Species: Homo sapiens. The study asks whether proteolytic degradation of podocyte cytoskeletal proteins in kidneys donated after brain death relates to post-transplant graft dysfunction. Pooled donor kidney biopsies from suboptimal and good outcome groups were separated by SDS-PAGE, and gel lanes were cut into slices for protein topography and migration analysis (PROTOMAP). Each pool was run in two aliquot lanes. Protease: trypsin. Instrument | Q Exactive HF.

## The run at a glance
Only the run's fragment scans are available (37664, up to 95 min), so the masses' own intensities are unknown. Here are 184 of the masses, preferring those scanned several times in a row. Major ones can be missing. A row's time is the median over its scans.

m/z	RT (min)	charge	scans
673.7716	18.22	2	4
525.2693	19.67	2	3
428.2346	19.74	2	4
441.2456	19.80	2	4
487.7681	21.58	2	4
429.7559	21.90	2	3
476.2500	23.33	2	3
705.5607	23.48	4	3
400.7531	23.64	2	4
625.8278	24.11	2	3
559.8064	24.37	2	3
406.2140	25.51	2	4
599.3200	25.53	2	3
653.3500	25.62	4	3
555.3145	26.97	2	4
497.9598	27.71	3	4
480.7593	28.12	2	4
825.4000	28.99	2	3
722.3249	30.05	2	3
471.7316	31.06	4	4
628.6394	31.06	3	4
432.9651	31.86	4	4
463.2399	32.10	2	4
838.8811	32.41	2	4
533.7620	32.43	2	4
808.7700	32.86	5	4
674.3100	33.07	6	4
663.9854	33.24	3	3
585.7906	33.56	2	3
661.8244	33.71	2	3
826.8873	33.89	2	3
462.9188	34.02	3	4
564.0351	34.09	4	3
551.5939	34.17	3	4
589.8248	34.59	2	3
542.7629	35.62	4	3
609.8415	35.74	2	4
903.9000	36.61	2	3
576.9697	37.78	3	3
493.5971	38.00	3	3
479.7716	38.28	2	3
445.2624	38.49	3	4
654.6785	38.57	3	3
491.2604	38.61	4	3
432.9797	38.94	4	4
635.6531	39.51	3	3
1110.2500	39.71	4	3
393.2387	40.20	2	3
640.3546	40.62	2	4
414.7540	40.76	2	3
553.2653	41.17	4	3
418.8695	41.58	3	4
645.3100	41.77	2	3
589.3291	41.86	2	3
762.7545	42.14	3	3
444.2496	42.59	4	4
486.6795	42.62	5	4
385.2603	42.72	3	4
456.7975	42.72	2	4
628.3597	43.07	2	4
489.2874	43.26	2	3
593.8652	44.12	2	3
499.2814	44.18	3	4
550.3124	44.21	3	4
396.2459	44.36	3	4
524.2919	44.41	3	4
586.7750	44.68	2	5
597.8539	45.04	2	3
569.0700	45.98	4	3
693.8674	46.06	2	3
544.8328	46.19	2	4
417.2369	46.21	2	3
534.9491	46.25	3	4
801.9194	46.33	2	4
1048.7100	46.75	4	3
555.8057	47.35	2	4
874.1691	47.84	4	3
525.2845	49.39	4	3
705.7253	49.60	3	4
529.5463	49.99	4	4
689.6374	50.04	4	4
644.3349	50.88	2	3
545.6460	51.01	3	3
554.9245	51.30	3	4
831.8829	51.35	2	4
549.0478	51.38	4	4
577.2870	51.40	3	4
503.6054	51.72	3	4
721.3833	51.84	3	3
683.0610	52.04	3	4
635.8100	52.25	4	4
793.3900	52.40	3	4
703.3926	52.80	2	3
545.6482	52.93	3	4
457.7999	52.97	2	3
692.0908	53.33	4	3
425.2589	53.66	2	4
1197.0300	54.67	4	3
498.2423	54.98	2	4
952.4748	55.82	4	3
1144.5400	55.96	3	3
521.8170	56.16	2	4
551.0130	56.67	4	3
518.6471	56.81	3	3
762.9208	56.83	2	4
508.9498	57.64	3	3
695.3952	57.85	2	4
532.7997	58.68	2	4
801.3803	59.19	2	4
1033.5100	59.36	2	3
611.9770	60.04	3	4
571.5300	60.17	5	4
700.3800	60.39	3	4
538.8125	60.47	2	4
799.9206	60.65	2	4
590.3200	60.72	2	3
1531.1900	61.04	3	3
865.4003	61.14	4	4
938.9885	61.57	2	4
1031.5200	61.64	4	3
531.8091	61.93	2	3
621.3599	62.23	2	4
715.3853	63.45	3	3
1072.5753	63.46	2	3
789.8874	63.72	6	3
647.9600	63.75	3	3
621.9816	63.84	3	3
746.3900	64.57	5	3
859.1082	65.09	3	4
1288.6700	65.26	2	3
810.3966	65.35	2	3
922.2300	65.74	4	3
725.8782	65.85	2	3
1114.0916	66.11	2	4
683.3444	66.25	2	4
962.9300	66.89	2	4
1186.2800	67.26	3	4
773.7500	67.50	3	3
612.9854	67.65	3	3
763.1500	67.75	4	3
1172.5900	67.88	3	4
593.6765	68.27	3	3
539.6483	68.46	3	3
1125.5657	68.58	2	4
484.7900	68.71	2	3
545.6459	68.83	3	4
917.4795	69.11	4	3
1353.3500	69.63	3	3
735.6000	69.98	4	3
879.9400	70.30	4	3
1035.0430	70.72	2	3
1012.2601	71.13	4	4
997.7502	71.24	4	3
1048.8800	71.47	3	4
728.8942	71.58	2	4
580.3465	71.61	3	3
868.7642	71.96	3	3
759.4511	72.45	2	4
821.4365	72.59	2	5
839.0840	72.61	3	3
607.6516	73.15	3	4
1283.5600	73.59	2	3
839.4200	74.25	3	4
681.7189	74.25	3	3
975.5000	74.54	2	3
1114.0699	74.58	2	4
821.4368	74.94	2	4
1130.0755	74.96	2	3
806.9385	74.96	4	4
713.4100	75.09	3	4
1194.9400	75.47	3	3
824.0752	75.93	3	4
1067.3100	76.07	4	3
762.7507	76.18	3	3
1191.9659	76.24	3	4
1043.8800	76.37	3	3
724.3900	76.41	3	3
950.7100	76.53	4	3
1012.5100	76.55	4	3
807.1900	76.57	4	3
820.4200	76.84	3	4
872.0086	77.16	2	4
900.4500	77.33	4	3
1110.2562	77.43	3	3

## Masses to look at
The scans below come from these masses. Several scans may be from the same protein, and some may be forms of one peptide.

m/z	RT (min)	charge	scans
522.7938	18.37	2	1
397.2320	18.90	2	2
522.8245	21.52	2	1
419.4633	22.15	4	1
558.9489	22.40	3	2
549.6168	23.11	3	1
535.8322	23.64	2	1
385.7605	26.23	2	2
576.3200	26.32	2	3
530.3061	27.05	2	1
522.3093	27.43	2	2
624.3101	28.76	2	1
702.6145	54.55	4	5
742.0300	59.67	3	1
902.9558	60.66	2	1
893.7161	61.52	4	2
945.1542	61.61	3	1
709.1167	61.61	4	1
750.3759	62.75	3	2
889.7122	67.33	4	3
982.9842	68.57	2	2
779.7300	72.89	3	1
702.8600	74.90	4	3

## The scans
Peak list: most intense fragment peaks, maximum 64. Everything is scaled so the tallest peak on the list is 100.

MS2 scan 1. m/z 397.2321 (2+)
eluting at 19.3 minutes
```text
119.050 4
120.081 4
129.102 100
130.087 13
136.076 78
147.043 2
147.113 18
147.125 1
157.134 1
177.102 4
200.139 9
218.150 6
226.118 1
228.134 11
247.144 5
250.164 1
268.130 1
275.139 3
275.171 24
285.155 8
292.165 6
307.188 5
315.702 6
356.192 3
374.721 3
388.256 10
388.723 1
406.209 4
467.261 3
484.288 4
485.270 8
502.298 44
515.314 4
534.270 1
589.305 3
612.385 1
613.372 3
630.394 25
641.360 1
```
Matched peaks:
* 147.11 = y1
* 218.15 = y2
* 275.17 = y3
* 388.26 = y4
* 502.30 = y5
* 630.39 = y6
* 315.70 = y6++
* 292.17 = b2
* 406.21 = b3
* 129.10 = y1-H2O
* 130.09 = y1-NH3
* 200.14 = y2-H2O
* 485.27 = y5-NH3
* 613.37 = y6-NH3
* 307.19 = y6-NH3++
* 275.14 = b2-NH3
* 388.72 = p-NH3++
* 228.13 = internal-NI
* 285.16 = internal-NIG
* 356.19 = internal-NIGA
* 136.08 = imm Y
Proposed sequence: YKNIGAK - confident
Protein: 60 kDa heat shock protein, mitochondrial (HSPD1, P10809)

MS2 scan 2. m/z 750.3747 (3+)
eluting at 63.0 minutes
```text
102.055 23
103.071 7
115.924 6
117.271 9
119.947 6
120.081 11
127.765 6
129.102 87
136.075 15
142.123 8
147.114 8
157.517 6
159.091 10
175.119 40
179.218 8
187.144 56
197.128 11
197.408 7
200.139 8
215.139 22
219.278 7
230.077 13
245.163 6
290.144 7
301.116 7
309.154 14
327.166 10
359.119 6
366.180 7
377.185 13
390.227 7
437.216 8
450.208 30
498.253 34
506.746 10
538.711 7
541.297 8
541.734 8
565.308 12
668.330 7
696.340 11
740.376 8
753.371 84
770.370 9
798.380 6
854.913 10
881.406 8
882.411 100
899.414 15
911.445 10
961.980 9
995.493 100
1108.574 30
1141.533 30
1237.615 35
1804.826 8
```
Matched peaks:
* 175.12 = y1
* 290.14 = y2
* 437.22 = y3
* 565.31 = y4
* 696.34 = y5
* 753.37 = y6
* 377.19 = y6++
* 882.41 = y7
* 995.49 = y8
* 498.25 = y8++
* 1108.57 = y9
* 1237.62 = y10
* 740.38 = y12++
* 854.91 = y14++
* 911.45 = y15++
* 961.98 = y16++
* 327.17 = b3
* 541.30 = b5
* 770.37 = b7
* 899.41 = b8
* 450.21 = b8++
* 506.75 = b9++
* 1141.53 = b10
* 309.15 = b3-H2O
* 881.41 = b8-H2O
* 187.14 = internal-TL-CO
* 197.13 = internal-TL-H2O
* 215.14 = internal-TL
* 230.08 = internal-ND
* 359.12 = internal-NDE
* 102.06 = imm E
* 120.08 = imm F
Proposed sequence: (+26)-DGKTLNDELEIIEGMKFDR - leaning
Protein: 60 kDa heat shock protein, mitochondrial (HSPD1, P10809), if the peptide is right

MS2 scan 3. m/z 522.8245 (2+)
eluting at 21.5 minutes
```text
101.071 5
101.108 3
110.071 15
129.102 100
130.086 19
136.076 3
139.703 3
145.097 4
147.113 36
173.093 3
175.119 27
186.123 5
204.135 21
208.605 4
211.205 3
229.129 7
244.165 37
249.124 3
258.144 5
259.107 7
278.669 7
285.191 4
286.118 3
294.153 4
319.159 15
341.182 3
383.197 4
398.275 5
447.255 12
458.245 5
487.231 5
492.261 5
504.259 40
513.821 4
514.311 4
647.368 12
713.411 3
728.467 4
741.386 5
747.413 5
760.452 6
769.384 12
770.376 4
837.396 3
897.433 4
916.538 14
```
Matched peaks:
* 147.11 = y1
* 204.14 = y2
* 319.16 = y3
* 447.26 = y4
* 647.37 = y6
* 760.45 = y7
* 916.54 = y9
* 186.12 = b2
* 285.19 = b3
* 398.28 = b4
* 129.10 = y1-H2O
* 130.09 = y1-NH3
* 101.11 = a1
* 513.82 = p-H2O++
* 514.31 = p-NH3++
Proposed sequence: KGVITVKDGK - confident
Protein: 60 kDa heat shock protein, mitochondrial (HSPD1, P10809)

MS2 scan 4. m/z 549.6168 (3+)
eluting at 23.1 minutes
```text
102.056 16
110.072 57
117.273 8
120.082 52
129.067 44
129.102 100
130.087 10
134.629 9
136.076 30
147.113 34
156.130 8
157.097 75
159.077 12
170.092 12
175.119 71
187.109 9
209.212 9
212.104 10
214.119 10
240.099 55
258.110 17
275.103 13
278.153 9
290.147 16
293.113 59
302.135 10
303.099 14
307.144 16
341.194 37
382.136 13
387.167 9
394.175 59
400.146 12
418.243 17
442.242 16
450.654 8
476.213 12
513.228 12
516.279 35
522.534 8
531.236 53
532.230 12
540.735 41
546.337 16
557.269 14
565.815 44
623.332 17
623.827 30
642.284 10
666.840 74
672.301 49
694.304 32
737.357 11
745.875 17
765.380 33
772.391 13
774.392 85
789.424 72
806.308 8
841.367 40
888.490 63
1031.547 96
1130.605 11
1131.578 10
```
Matched peaks:
* 175.12 = y1
* 290.15 = y2
* 418.24 = y3
* 546.34 = y4
* 789.42 = y6
* 888.49 = y7
* 1031.55 = y8
* 516.28 = y8++
* 1130.61 = y9
* 565.82 = y9++
* 623.33 = y10++
* 666.84 = y11++
* 745.88 = y13++
* 774.39 = y14++
* 157.10 = b2
* 214.12 = b3
* 772.39 = y6-NH3
* 737.36 = y13-NH3++
* 765.38 = y14-H2O++
* 129.10 = a2
* 159.08 = internal-GT
* 302.14 = internal-SDV
* 102.06 = imm E
Proposed sequence: VGGTSDVE(me)VNEKKDR - fairly confident
Protein: 60 kDa heat shock protein, mitochondrial (HSPD1, P10809)

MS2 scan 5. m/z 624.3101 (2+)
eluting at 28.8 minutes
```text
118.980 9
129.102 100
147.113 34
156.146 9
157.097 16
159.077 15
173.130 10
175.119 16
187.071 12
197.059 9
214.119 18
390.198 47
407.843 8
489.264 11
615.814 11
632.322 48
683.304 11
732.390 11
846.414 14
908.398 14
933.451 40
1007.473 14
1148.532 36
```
Against scan 4, this peptide measures about 399.22 Da lighter. The peaks in common include scan 4's b2 and b3. Moved by the same mass: scan 4's y4 to 147.11 (y1 here), y6 to 390.20 (y3 here), y7 to 489.26 (y4 here), y8 to 632.32 (y5 here).
Matched peaks:
* 147.11 = y1
* 390.20 = y3
* 489.26 = y4
* 632.32 = y5
* 846.41 = y7
* 933.45 = y8
* 1148.53 = y11
* 157.10 = b2
* 214.12 = b3
* 129.10 = a2
* 159.08 = internal-GT
Proposed sequence: VGGTSDVE(me)VNEK - leaning; alternatively VGGTSD(me)VEVNEK - doubtful
The doubt is over which residue is modified.
Protein: 60 kDa heat shock protein, mitochondrial (HSPD1, P10809)

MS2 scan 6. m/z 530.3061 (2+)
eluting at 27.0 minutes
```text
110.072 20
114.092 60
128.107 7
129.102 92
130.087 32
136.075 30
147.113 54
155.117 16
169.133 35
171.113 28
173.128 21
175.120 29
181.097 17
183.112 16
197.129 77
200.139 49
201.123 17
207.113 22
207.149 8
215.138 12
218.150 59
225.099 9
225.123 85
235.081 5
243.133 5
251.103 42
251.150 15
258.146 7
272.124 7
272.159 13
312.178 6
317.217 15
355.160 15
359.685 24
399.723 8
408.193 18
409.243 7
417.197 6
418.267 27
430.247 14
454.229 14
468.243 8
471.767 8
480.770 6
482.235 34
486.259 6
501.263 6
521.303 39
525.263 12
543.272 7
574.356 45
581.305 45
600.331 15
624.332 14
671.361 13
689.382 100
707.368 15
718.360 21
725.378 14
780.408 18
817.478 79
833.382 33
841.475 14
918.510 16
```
Matched peaks:
* 147.11 = y1
* 218.15 = y2
* 317.22 = y3
* 418.27 = y4
* 574.36 = y6
* 689.38 = y7
* 817.48 = y8
* 409.24 = y8++
* 243.13 = b2
* 486.26 = b4
* 543.27 = b5
* 129.10 = y1-H2O
* 130.09 = y1-NH3
* 200.14 = y2-H2O
* 201.12 = y2-NH3
* 225.12 = b2-H2O
* 468.24 = b4-H2O
* 525.26 = b5-H2O
* 624.33 = b6-H2O
* 725.38 = b7-H2O
* 114.09 = a1
* 215.14 = a2
* 521.30 = p-H2O++
* 171.11 = internal-VA
* 258.15 = internal-GVT
* 272.12 = internal-DGV
* 272.16 = internal-TVA
Proposed sequence: (ac)-VTKDGVTVAK - fairly confident
Protein: 60 kDa heat shock protein, mitochondrial (HSPD1, P10809)

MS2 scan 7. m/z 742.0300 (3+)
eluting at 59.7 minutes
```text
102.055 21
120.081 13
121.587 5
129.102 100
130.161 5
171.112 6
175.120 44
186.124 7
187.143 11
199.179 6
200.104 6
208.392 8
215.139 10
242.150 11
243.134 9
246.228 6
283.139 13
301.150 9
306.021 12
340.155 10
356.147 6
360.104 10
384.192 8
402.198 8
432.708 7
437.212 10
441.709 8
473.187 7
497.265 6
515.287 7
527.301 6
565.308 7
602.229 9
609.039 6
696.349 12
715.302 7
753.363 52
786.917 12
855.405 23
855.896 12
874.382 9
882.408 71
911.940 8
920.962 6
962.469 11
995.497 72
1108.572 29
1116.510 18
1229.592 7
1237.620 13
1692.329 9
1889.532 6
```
Matched peaks:
* 175.12 = y1
* 437.21 = y3
* 565.31 = y4
* 696.35 = y5
* 753.36 = y6
* 882.41 = y7
* 441.71 = y7++
* 995.50 = y8
* 1108.57 = y9
* 1237.62 = y10
* 855.41 = y14++
* 911.94 = y15++
* 962.47 = y16++
* 301.15 = b3
* 402.20 = b4
* 515.29 = b5
* 874.38 = b8
* 1116.51 = b10
* 1229.59 = b11
* 432.71 = y7-H2O++
* 283.14 = b3-H2O
* 384.19 = b4-H2O
* 497.27 = b5-H2O
* 186.12 = internal-GK
* 187.14 = internal-TL-CO
* 215.14 = internal-TL
* 243.13 = internal-EL
* 360.10 = internal-N(deam)DE
* 473.19 = internal-LN(deam)DE
* 102.06 = imm E
* 120.08 = imm F
Proposed sequence: DGKTLN(deam)DELEIIEGMKFDR - fairly confident
Protein: 60 kDa heat shock protein, mitochondrial (HSPD1, P10809)

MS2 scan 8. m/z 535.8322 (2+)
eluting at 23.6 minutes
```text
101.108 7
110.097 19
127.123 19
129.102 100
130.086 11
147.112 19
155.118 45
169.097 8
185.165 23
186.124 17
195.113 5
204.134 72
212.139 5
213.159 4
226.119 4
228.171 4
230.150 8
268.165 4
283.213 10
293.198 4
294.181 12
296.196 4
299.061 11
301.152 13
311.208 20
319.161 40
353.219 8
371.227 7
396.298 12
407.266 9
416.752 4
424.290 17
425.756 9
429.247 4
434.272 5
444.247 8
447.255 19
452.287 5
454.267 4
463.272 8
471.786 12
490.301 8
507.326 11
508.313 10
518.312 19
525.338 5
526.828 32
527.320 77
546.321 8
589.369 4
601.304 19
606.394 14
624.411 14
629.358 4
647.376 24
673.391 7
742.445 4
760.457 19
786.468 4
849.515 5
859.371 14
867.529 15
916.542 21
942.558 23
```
Compared with scan 3, this peptide measures about 26.02 Da heavier. Shared peaks include that scan's y1, y2, y3, y4, y6, y7 and y9. Moved by the same mass: scan 3's b2 to 212.14, b3 to 311.21, b4 to 424.29.
Matched peaks:
* 147.11 = y1
* 204.13 = y2
* 319.16 = y3
* 447.26 = y4
* 546.32 = y5
* 647.38 = y6
* 760.46 = y7
* 916.54 = y9
* 155.12 = b1
* 212.14 = b2
* 311.21 = b3
* 424.29 = b4
* 525.34 = b5
* 624.41 = b6
* 867.53 = b8
* 434.27 = b8++
* 129.10 = y1-H2O
* 130.09 = y1-NH3
* 186.12 = y2-H2O
* 301.15 = y3-H2O
* 429.25 = y4-H2O
* 629.36 = y6-H2O
* 742.45 = y7-H2O
* 195.11 = b2-NH3
* 293.20 = b3-H2O
* 294.18 = b3-NH3
* 407.27 = b4-NH3
* 507.33 = b5-H2O
* 508.31 = b5-NH3
* 606.39 = b6-H2O
* 849.52 = b8-H2O
* 425.76 = b8-NH3++
* 454.27 = b9-NH3++
* 127.12 = a1
* 283.21 = a3
* 396.30 = a4
* 526.83 = p-H2O++
* 527.32 = p-NH3++
* 185.17 = internal-VI-CO
* 213.16 = internal-VI
* 228.17 = internal-VK
* 371.23 = internal-GVIT
* 444.25 = internal-TVKD
* 101.11 = imm K
Proposed sequence: (+26)-KGVITVKDGK - fairly confident
Protein: 60 kDa heat shock protein, mitochondrial (HSPD1, P10809)

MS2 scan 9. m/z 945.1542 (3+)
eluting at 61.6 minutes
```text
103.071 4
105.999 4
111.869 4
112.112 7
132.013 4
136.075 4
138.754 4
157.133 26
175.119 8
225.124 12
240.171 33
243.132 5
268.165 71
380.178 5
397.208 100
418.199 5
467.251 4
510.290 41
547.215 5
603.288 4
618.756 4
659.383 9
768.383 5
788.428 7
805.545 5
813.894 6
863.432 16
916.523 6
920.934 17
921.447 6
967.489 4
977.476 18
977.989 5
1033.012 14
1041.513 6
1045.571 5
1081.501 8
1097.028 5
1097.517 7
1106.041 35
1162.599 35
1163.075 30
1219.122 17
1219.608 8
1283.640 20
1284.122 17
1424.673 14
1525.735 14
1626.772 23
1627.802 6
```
Matched peaks:
* 175.12 = y1
* 418.20 = y3
* 659.38 = y5
* 788.43 = y6
* 916.52 = y7
* 1045.57 = y8
* 1525.74 = y12
* 1626.77 = y13
* 813.89 = y13++
* 863.43 = y14++
* 920.93 = y15++
* 977.48 = y16++
* 1041.51 = y17++
* 1106.04 = y18++
* 1162.60 = y19++
* 1219.12 = y20++
* 1283.64 = y21++
* 268.17 = b2
* 397.21 = b3
* 510.29 = b4
* 1033.01 = y17-NH3++
* 1097.03 = y18-H2O++
* 1097.52 = y18-NH3++
* 380.18 = b3-NH3
* 112.11 = a1
* 240.17 = a2
* 225.12 = internal-EI-H2O
* 243.13 = internal-EI
* 136.08 = imm Y
Proposed sequence: (+26)-IQEIIEQLDVTTSEYEKEKLNER - fairly confident
Protein: 60 kDa heat shock protein, mitochondrial (HSPD1, P10809)

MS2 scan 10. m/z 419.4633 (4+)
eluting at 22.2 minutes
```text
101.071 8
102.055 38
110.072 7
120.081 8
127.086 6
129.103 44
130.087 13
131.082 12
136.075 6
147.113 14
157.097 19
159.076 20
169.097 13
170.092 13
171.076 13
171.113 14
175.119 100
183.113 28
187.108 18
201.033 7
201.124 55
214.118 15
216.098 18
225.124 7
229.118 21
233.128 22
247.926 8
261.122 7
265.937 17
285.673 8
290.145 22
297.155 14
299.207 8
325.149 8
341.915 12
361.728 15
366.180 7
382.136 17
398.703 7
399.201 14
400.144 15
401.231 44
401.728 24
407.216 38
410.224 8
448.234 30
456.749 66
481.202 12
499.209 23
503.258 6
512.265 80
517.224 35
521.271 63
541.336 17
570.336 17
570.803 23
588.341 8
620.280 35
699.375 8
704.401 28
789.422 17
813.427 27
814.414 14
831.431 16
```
Relative to scan 4, this peptide measures about 28.00 Da heavier. Shared peaks include that scan's b2, b3, y1 and y2.
Matched peaks:
* 175.12 = y1
* 290.15 = y2
* 588.34 = y4
* 831.43 = y6
* 157.10 = b2
* 214.12 = b3
* 517.22 = b6
* 570.34 = y4-H2O
* 285.67 = y4-H2O++
* 699.38 = y5-H2O
* 813.43 = y6-H2O
* 814.41 = y6-NH3
* 407.22 = y6-H2O++
* 456.75 = y7-H2O++
* 521.27 = y8-H2O++
* 570.80 = y9-H2O++
* 297.16 = b4-H2O
* 499.21 = b6-H2O
* 129.10 = a2
* 131.08 = internal-GT-CO
* 159.08 = internal-GT
* 201.12 = internal-VE-CO
* 216.10 = internal-GGT
* 229.12 = internal-VE
* 299.21 = internal-KK(ac)
* 102.06 = imm E
Proposed sequence: VGGTSDVEVNEKK(ac)DR - tentative; alternatively VGGTSDVEVNEK(ac)KDR - doubtful
The doubt is over which residue is modified.
Protein: 60 kDa heat shock protein, mitochondrial (HSPD1, P10809)

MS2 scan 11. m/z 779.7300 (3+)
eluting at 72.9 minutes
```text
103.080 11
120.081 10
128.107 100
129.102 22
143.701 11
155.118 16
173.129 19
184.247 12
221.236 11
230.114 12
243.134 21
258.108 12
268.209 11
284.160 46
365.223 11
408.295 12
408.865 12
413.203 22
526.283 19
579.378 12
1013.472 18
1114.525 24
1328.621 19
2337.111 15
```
Matched peaks:
* 1013.47 = y8
* 1114.53 = y9
* 1328.62 = y11
* 284.16 = b2
* 413.20 = b3
* 526.28 = b4
* 129.10 = y1-H2O
* 128.11 = a1
* 230.11 = internal-QE-CO
* 243.13 = internal-EI
* 258.11 = internal-QE
Proposed sequence: (ac)-IQEIIEQLDVTTSEYEKEK - tentative
Protein: 60 kDa heat shock protein, mitochondrial (HSPD1, P10809), if the peptide is right

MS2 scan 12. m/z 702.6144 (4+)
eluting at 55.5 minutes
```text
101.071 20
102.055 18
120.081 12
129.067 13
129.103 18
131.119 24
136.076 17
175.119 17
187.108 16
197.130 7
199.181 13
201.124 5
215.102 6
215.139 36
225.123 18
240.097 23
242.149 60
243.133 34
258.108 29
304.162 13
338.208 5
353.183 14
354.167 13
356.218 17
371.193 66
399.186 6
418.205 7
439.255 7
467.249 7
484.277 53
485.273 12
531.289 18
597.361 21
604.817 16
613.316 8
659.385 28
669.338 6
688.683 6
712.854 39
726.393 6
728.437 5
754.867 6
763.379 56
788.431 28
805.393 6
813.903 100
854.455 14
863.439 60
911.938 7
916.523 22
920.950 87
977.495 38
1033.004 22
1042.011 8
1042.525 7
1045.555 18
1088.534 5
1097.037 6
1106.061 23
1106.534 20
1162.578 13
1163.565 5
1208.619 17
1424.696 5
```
Compared with scan 9, the neutral mass is about 26.01 Da lighter. Recurring here: that scan's y6, y7, y8, y13++, y14++, y15++, y16++ and y19++. Shifted by that mass: that scan's b2 to 242.15, b3 to 371.19, b4 to 484.28.
Matched peaks:
* 175.12 = y1
* 304.16 = y2
* 418.21 = y3
* 531.29 = y4
* 659.39 = y5
* 788.43 = y6
* 916.52 = y7
* 1045.56 = y8
* 1208.62 = y9
* 604.82 = y9++
* 669.34 = y10++
* 1424.70 = y11
* 712.85 = y11++
* 763.38 = y12++
* 813.90 = y13++
* 863.44 = y14++
* 920.95 = y15++
* 977.50 = y16++
* 1162.58 = y19++
* 242.15 = b2
* 371.19 = b3
* 484.28 = b4
* 597.36 = b5
* 854.46 = b7
* 754.87 = y12-NH3++
* 805.39 = y13-NH3++
* 911.94 = y15-H2O++
* 1033.00 = y17-NH3++
* 1097.04 = y18-H2O++
* 225.12 = b2-NH3
* 353.18 = b3-H2O
* 354.17 = b3-NH3
* 467.25 = b4-NH3
* 187.11 = internal-DV-CO
* 201.12 = internal-VT
* 215.10 = internal-DV
* 215.14 = internal-EI-CO
* 240.10 = internal-QE-H2O
* 243.13 = internal-EI
* 258.11 = internal-QE
* 338.21 = internal-EII-H2O
* 356.22 = internal-EII
* 485.27 = internal-EKLN
* 101.07 = imm Q
* 102.06 = imm E
* 136.08 = imm Y
Proposed sequence: IQEIIEQLDVTTSEYEKEKLNER - confident
Protein: 60 kDa heat shock protein, mitochondrial (HSPD1, P10809)

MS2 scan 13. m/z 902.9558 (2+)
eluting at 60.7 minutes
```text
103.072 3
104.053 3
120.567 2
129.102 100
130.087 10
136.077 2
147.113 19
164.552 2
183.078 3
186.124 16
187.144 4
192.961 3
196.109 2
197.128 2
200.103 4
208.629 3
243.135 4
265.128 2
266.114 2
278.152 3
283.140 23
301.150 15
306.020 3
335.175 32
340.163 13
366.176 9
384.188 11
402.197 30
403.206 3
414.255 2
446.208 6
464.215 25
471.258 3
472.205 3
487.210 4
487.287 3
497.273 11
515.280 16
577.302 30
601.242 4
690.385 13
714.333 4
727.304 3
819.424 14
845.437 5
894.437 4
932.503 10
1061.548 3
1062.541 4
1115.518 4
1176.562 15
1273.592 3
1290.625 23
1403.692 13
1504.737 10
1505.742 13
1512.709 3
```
Compared with scan 7, the neutral mass is about 419.17 Da lighter. Recurring here: that scan's b3, b4 and b5.
Matched peaks:
* 147.11 = y1
* 278.15 = y2
* 335.18 = y3
* 464.22 = y4
* 577.30 = y5
* 690.39 = y6
* 819.42 = y7
* 932.50 = y8
* 1061.55 = y9
* 1176.56 = y10
* 1290.63 = y11
* 1403.69 = y12
* 1504.74 = y13
* 845.44 = y15++
* 301.15 = b3
* 402.20 = b4
* 515.28 = b5
* 1115.52 = b10
* 129.10 = y1-H2O
* 130.09 = y1-NH3
* 446.21 = y4-H2O
* 1273.59 = y11-NH3
* 283.14 = b3-H2O
* 384.19 = b4-H2O
* 497.27 = b5-H2O
* 487.29 = a5
* 894.44 = p-NH3++
* 186.12 = internal-GK
* 243.14 = internal-EL
* 472.21 = internal-LNDE
* 104.05 = imm M
* 1505.74 = y13 13C
Proposed sequence: DGKTLNDELEIIEGMK - confident
Protein: 60 kDa heat shock protein, mitochondrial (HSPD1, P10809)

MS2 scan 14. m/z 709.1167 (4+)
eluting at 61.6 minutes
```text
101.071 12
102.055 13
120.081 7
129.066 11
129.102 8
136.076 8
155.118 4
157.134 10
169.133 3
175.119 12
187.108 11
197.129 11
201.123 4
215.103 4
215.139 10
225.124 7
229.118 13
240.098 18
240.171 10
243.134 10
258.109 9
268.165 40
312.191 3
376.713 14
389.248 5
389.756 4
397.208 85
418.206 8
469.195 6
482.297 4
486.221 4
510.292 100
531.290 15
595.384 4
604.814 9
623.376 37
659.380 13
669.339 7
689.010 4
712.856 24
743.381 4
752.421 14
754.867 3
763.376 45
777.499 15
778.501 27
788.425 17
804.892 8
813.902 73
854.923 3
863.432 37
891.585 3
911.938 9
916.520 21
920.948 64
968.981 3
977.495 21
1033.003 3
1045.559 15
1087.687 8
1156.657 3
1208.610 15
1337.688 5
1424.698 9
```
Same neutral mass as scan 9, at another charge and at about the same time. Shared peaks include scan 9's y5, y6, y7, y8, y13++, y14++, y15++ and y16++.
Matched peaks:
* 175.12 = y1
* 418.21 = y3
* 531.29 = y4
* 659.38 = y5
* 788.43 = y6
* 916.52 = y7
* 1045.56 = y8
* 604.81 = y9++
* 669.34 = y10++
* 1424.70 = y11
* 712.86 = y11++
* 763.38 = y12++
* 813.90 = y13++
* 863.43 = y14++
* 920.95 = y15++
* 977.50 = y16++
* 268.17 = b2
* 397.21 = b3
* 510.29 = b4
* 623.38 = b5
* 752.42 = b6
* 754.87 = y12-NH3++
* 804.89 = y13-H2O++
* 854.92 = y14-NH3++
* 911.94 = y15-H2O++
* 968.98 = y16-NH3++
* 1033.00 = y17-NH3++
* 240.17 = a2
* 482.30 = a4
* 595.38 = a5
* 187.11 = internal-DV-CO
* 201.12 = internal-VT
* 215.10 = internal-DV
* 215.14 = internal-EI-CO
* 225.12 = internal-EI-H2O
* 229.12 = internal-LD
* 240.10 = internal-QE-H2O
* 243.13 = internal-EI
* 258.11 = internal-QE
* 486.22 = internal-EQLD
* 101.07 = imm Q
* 102.06 = imm E
* 136.08 = imm Y
Proposed sequence: (+26)-IQEIIEQLDVTTSEYEKEKLNER - fairly confident
Protein: 60 kDa heat shock protein, mitochondrial (HSPD1, P10809)

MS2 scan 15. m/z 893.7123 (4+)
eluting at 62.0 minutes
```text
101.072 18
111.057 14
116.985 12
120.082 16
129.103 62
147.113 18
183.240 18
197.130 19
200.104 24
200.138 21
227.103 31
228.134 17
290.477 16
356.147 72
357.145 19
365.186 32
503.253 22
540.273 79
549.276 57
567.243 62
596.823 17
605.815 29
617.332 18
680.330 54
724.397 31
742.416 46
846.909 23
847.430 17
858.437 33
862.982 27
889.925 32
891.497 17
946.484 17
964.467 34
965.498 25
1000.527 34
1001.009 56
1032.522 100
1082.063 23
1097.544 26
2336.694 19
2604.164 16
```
Matched peaks:
* 147.11 = y1
* 365.19 = y3
* 567.24 = y5
* 680.33 = y6
* 964.47 = y9
* 889.93 = y17++
* 946.48 = y18++
* 1032.52 = y20++
* 1082.06 = y21++
* 742.42 = b7
* 1097.54 = b10
* 549.28 = b10++
* 605.82 = b11++
* 129.10 = y1-H2O
* 724.40 = b7-H2O
* 540.27 = b10-H2O++
* 596.82 = b11-H2O++
* 101.07 = a1
* 197.13 = internal-PV
* 200.10 = internal-AQ
* 200.14 = internal-QV-CO
* 227.10 = internal-PE
* 228.13 = internal-QV
* 356.15 = internal-PEE
Proposed sequence: QSKPVTTPEEIAQVATISANGDKEIGNIISDAM(ox)K - fairly confident
Protein: 60 kDa heat shock protein, mitochondrial (HSPD1, P10809)

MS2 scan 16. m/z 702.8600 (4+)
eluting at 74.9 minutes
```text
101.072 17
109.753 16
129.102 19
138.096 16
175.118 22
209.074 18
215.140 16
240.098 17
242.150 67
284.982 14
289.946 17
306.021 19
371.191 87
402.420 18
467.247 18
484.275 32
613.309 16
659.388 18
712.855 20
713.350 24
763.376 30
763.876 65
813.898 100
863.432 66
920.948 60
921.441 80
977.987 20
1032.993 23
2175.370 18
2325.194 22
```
Matched peaks:
* 175.12 = y1
* 659.39 = y5
* 712.86 = y11++
* 763.38 = y12++
* 813.90 = y13++
* 863.43 = y14++
* 920.95 = y15++
* 242.15 = b2
* 371.19 = b3
* 484.28 = b4
* 467.25 = b4-NH3
* 101.07 = imm Q
* 713.35 = y11++ 13C
* 921.44 = y15++ 13C
Proposed sequence: IQEIIEQ(deam)LDVTTSEYEKEKLNER - doubtful
Protein: 60 kDa heat shock protein, mitochondrial (HSPD1, P10809), if the peptide is right

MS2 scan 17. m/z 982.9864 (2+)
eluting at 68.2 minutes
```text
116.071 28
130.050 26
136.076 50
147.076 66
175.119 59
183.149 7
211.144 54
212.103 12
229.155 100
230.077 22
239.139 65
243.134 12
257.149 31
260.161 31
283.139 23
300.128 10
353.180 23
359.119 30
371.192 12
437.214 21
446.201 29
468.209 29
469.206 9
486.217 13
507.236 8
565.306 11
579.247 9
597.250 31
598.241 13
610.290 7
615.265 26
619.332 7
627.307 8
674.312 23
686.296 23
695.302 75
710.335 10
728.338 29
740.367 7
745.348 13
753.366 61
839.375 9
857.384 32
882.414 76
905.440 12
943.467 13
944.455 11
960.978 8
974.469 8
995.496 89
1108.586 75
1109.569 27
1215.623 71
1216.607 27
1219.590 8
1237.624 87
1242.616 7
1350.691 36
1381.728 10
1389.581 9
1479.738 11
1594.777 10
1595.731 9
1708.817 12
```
Against scan 7, the neutral mass is about 259.11 Da lighter. The peaks in common include that scan's y1, y3, y4, y6, y7, y8, y9 and y10. Moved by the same mass: scan 7's b8 to 615.27 (b5 here), b10 to 857.38 (b7 here).
Matched peaks:
* 175.12 = y1
* 437.21 = y3
* 565.31 = y4
* 753.37 = y6
* 882.41 = y7
* 995.50 = y8
* 1108.59 = y9
* 1237.62 = y10
* 1350.69 = y11
* 1479.74 = y12
* 740.37 = y12++
* 1594.78 = y13
* 1708.82 = y14
* 257.15 = b2
* 371.19 = b3
* 486.22 = b4
* 615.27 = b5
* 728.34 = b6
* 857.38 = b7
* 1219.59 = y10-H2O
* 239.14 = b2-H2O
* 353.18 = b3-H2O
* 468.21 = b4-H2O
* 597.25 = b5-H2O
* 598.24 = b5-NH3
* 710.34 = b6-H2O
* 839.38 = b7-H2O
* 116.07 = a1
* 229.16 = a2
* 974.47 = p-NH3++
* 230.08 = internal-ND
* 243.13 = internal-EL
* 359.12 = internal-NDE
Proposed sequence: (ac)-TLNDELEIIEGMKFDR - leaning
Protein: 60 kDa heat shock protein, mitochondrial (HSPD1, P10809), if the peptide is right

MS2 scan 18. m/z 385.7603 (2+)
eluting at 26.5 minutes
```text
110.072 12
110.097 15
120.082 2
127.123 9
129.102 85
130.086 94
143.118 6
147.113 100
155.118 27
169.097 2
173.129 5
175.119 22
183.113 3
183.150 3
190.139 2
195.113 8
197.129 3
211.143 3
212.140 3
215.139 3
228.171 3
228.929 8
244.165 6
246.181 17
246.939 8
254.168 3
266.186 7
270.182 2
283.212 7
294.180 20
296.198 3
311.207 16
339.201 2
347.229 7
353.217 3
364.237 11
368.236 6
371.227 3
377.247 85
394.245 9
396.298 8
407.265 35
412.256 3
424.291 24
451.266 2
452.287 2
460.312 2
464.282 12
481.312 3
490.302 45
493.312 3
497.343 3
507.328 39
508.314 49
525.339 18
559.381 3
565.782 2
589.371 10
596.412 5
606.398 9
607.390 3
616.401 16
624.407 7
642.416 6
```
Relative to scan 8, the neutral mass is about 300.14 Da lighter. Recurring here: that scan's b1, b2, b3, b4, b5, b6 and y1. Shifted by that mass: that scan's y5 to 246.18 (y2 here), y6 to 347.23 (y3 here), y7 to 460.31 (y4 here), y9 to 616.40 (y6 here).
Matched peaks:
* 147.11 = y1
* 246.18 = y2
* 347.23 = y3
* 460.31 = y4
* 559.38 = y5
* 616.40 = y6
* 155.12 = b1
* 212.14 = b2
* 311.21 = b3
* 424.29 = b4
* 525.34 = b5
* 624.41 = b6
* 129.10 = y1-H2O
* 130.09 = y1-NH3
* 228.17 = y2-H2O
* 195.11 = b2-NH3
* 294.18 = b3-NH3
* 407.27 = b4-NH3
* 507.33 = b5-H2O
* 508.31 = b5-NH3
* 254.17 = b5-H2O++
* 606.40 = b6-H2O
* 127.12 = a1
* 283.21 = a3
* 396.30 = a4
* 497.34 = a5
* 596.41 = a6
* 377.25 = p-NH3++
* 197.13 = internal-IT-H2O
* 215.14 = internal-IT
* 270.18 = internal-GVI
* 371.23 = internal-GVIT
Proposed sequence: (+26)-KGVITVK - fairly confident
Protein: 60 kDa heat shock protein, mitochondrial (HSPD1, P10809)

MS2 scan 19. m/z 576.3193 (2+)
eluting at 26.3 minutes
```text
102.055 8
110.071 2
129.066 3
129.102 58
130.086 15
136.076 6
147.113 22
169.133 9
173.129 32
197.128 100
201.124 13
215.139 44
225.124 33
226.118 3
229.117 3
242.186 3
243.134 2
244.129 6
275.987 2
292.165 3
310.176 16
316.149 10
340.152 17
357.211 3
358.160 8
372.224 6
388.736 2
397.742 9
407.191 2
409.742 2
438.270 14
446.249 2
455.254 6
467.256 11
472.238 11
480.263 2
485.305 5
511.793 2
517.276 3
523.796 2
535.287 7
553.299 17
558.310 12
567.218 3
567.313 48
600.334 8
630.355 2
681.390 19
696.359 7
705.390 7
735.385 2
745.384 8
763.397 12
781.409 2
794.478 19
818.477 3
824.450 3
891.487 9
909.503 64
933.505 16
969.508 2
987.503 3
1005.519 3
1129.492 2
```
Matched peaks:
* 147.11 = y1
* 310.18 = y2
* 438.27 = y3
* 553.30 = y4
* 681.39 = y5
* 794.48 = y6
* 397.74 = y6++
* 909.50 = y7
* 455.25 = y7++
* 511.79 = y8++
* 243.13 = b2
* 358.16 = b3
* 1005.52 = b8
* 129.10 = y1-H2O
* 130.09 = y1-NH3
* 292.17 = y2-H2O
* 535.29 = y4-H2O
* 388.74 = y6-H2O++
* 891.49 = y7-H2O
* 446.25 = y7-H2O++
* 225.12 = b2-H2O
* 340.15 = b3-H2O
* 696.36 = b6-H2O
* 824.45 = b7-H2O
* 987.50 = b8-H2O
* 102.06 = a1
* 215.14 = a2
* 567.31 = p-H2O++
* 201.12 = internal-ID-CO
* 229.12 = internal-ID
* 242.19 = internal-LK
* 244.13 = internal-KD
* 357.21 = internal-DLK
* 372.22 = internal-KDK
* 407.19 = internal-DKY
* 472.24 = internal-DLKD
* 485.31 = internal-LKDK
* 136.08 = imm Y
Proposed sequence: (ac)-SIDLKDKYK - fairly confident
Protein: 60 kDa heat shock protein, mitochondrial (HSPD1, P10809)

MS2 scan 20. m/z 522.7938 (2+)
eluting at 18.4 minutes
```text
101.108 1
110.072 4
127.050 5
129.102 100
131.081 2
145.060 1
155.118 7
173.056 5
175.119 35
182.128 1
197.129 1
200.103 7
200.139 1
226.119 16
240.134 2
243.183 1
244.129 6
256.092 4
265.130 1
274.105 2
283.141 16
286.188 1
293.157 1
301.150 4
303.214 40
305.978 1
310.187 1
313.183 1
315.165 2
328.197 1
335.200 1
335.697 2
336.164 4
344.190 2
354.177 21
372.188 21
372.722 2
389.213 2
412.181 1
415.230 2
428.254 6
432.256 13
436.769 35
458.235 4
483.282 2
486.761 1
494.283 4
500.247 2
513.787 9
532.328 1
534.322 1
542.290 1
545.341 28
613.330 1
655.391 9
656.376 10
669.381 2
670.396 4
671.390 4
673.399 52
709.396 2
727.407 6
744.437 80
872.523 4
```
Matched peaks:
* 175.12 = y1
* 303.21 = y2
* 432.26 = y3
* 545.34 = y4
* 673.40 = y5
* 744.44 = y6
* 372.72 = y6++
* 872.52 = y7
* 436.77 = y7++
* 494.28 = y8++
* 173.06 = b2
* 301.15 = b3
* 372.19 = b4
* 500.25 = b5
* 613.33 = b6
* 286.19 = y2-NH3
* 415.23 = y3-NH3
* 655.39 = y5-H2O
* 656.38 = y5-NH3
* 328.20 = y5-H2O++
* 727.41 = y6-NH3
* 428.25 = y7-NH3++
* 283.14 = b3-H2O
* 354.18 = b4-H2O
* 145.06 = a2
* 513.79 = p-H2O++
* 200.10 = internal-AQ
* 200.14 = internal-KA
* 244.13 = internal-DK
* 315.17 = internal-DKA
* 101.11 = imm K
Proposed sequence: GDKAQIEKR - confident
Protein: 60 kDa heat shock protein, mitochondrial (HSPD1, P10809)

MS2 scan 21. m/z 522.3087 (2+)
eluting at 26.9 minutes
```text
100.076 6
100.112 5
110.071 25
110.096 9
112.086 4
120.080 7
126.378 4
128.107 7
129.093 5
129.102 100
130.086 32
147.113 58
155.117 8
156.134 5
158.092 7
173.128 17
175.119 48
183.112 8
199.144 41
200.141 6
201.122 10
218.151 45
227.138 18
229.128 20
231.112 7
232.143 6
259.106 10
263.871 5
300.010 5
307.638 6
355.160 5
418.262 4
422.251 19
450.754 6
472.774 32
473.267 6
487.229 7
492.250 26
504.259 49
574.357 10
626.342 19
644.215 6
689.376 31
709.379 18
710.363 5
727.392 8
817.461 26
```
Against scan 6, this peptide measures about 15.99 Da lighter. Shared peaks include that scan's y1, y2, y4, y6, y7 and y8. Moved by the same mass: that scan's b2 to 227.14.
Matched peaks:
* 147.11 = y1
* 218.15 = y2
* 418.26 = y4
* 574.36 = y6
* 689.38 = y7
* 817.46 = y8
* 227.14 = b2
* 626.34 = b6
* 727.39 = b7
* 129.10 = y1-H2O
* 130.09 = y1-NH3
* 201.12 = y2-NH3
* 450.75 = y9-H2O++
* 709.38 = b7-H2O
* 710.36 = b7-NH3
* 199.14 = a2
Proposed sequence: (+26)-VTKDGVTVAK - tentative
Protein: 60 kDa heat shock protein, mitochondrial (HSPD1, P10809), if the peptide is right

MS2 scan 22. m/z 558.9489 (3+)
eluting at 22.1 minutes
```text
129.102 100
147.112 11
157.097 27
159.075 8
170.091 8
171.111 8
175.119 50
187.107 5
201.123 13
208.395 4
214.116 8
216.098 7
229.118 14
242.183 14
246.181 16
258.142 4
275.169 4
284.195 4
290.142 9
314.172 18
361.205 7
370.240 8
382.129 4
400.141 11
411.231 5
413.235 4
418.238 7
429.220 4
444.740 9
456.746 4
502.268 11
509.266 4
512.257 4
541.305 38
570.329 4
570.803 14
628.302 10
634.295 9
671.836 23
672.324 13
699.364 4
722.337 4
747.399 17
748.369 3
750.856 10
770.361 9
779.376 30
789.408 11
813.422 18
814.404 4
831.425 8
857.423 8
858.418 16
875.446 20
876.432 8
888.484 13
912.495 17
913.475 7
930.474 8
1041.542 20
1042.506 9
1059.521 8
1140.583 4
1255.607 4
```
Matched peaks: none
Proposed sequence: unidentified

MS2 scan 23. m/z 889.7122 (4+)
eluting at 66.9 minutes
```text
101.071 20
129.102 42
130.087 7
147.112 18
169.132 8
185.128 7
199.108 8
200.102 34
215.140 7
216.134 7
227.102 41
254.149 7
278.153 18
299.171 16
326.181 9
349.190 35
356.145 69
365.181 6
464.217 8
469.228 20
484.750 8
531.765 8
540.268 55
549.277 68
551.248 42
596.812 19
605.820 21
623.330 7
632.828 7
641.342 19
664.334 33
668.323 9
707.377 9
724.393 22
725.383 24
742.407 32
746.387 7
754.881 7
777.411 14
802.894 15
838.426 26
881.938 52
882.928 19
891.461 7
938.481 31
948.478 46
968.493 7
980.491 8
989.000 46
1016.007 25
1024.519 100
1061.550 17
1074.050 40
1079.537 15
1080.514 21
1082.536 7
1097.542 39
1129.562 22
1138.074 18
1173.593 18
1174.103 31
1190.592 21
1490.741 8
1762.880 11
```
Relative to scan 15, the neutral mass is about 16.00 Da lighter. Recurring here: scan 15's b7, b10, b10++, b11++ and y1. Shifted by that mass, divided by the ion's charge: that scan's y3 to 349.19, y5 to 551.25, y6 to 664.33, y9 to 948.48, y17++ to 881.94.
Matched peaks:
* 147.11 = y1
* 278.15 = y2
* 349.19 = y3
* 464.22 = y4
* 551.25 = y5
* 664.33 = y6
* 777.41 = y7
* 891.46 = y8
* 948.48 = y9
* 1061.55 = y10
* 1190.59 = y11
* 1490.74 = y14
* 802.89 = y15++
* 838.43 = y16++
* 1762.88 = y17
* 881.94 = y17++
* 938.48 = y18++
* 989.00 = y19++
* 1024.52 = y20++
* 1074.05 = y21++
* 1138.07 = y22++
* 1173.59 = y23++
* 742.41 = b7
* 968.49 = b9
* 484.75 = b9++
* 1097.54 = b10
* 549.28 = b10++
* 605.82 = b11++
* 641.34 = b12++
* 129.10 = y1-H2O
* 130.09 = y1-NH3
* 980.49 = y19-NH3++
* 1016.01 = y20-NH3++
* 1129.56 = y22-NH3++
* 326.18 = b3-H2O
* 724.39 = b7-H2O
* 725.38 = b7-NH3
* 1079.54 = b10-H2O
* 1080.51 = b10-NH3
* 540.27 = b10-H2O++
* 596.81 = b11-H2O++
* 632.83 = b12-NH3++
* 746.39 = b14-NH3++
* 101.07 = a1
* 185.13 = internal-IA
* 199.11 = internal-TP
* 200.10 = internal-AQ
* 215.14 = internal-TI
* 216.13 = internal-SK
* 227.10 = internal-PE
* 299.17 = internal-AQV
* 356.15 = internal-PEE
* 469.23 = internal-PEEI
* 668.32 = internal-PEEIAQ
* 1174.10 = y23++ 13C
Proposed sequence: QSKPVTTPEEIAQVATISANGDKEIGNIISDAMK - confident
Protein: 60 kDa heat shock protein, mitochondrial (HSPD1, P10809)

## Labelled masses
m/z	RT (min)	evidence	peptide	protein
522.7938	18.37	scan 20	GDKAQIEKR	HSPD1
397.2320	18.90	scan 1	YKNIGAK	HSPD1
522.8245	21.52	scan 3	KGVITVKDGK	HSPD1
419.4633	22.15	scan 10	VGGTSDVEVNEKK(ac)DR (site uncertain)	HSPD1
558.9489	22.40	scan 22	not assigned	-
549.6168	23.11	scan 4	VGGTSDVE(me)VNEKKDR	HSPD1
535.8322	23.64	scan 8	(+26)-KGVITVKDGK	HSPD1
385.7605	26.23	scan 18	(+26)-KGVITVK	HSPD1
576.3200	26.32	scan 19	(ac)-SIDLKDKYK	HSPD1
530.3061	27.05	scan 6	(ac)-VTKDGVTVAK	HSPD1
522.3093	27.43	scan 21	(+26)-VTKDGVTVAK (uncertain)	HSPD1, if the peptide is right
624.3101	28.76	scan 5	VGGTSDVE(me)VNEK (site uncertain)	HSPD1
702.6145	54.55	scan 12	IQEIIEQLDVTTSEYEKEKLNER	HSPD1
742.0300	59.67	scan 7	DGKTLN(deam)DELEIIEGMKFDR	HSPD1
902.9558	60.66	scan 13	DGKTLNDELEIIEGMK	HSPD1
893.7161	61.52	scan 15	QSKPVTTPEEIAQVATISANGDKEIGNIISDAM(ox)K	HSPD1
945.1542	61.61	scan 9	(+26)-IQEIIEQLDVTTSEYEKEKLNER	HSPD1
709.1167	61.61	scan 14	(+26)-IQEIIEQLDVTTSEYEKEKLNER	HSPD1
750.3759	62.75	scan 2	(+26)-DGKTLNDELEIIEGMKFDR (uncertain)	HSPD1, if the peptide is right
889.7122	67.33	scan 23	QSKPVTTPEEIAQVATISANGDKEIGNIISDAMK	HSPD1
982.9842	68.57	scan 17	(ac)-TLNDELEIIEGMKFDR (uncertain)	HSPD1, if the peptide is right
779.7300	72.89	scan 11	(ac)-IQEIIEQLDVTTSEYEKEK (only a guess)	HSPD1, if the peptide is right
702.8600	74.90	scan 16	IQEIIEQ(deam)LDVTTSEYEKEKLNER (only a guess)	HSPD1, if the peptide is right

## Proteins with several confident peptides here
- Scans 1, 3, 4, 5, 6, 7, 8, 9, 10, 12, 13, 14, 15, 18, 19, 20 and 23: 12 peptides of 60 kDa heat shock protein, mitochondrial (HSPD1, P10809). These scans cover residues 73-96, 158-191, 196-221, 362-393 and 406-420 of its 573 residues. Scans 2, 11, 16, 17 and 21 may belong here too.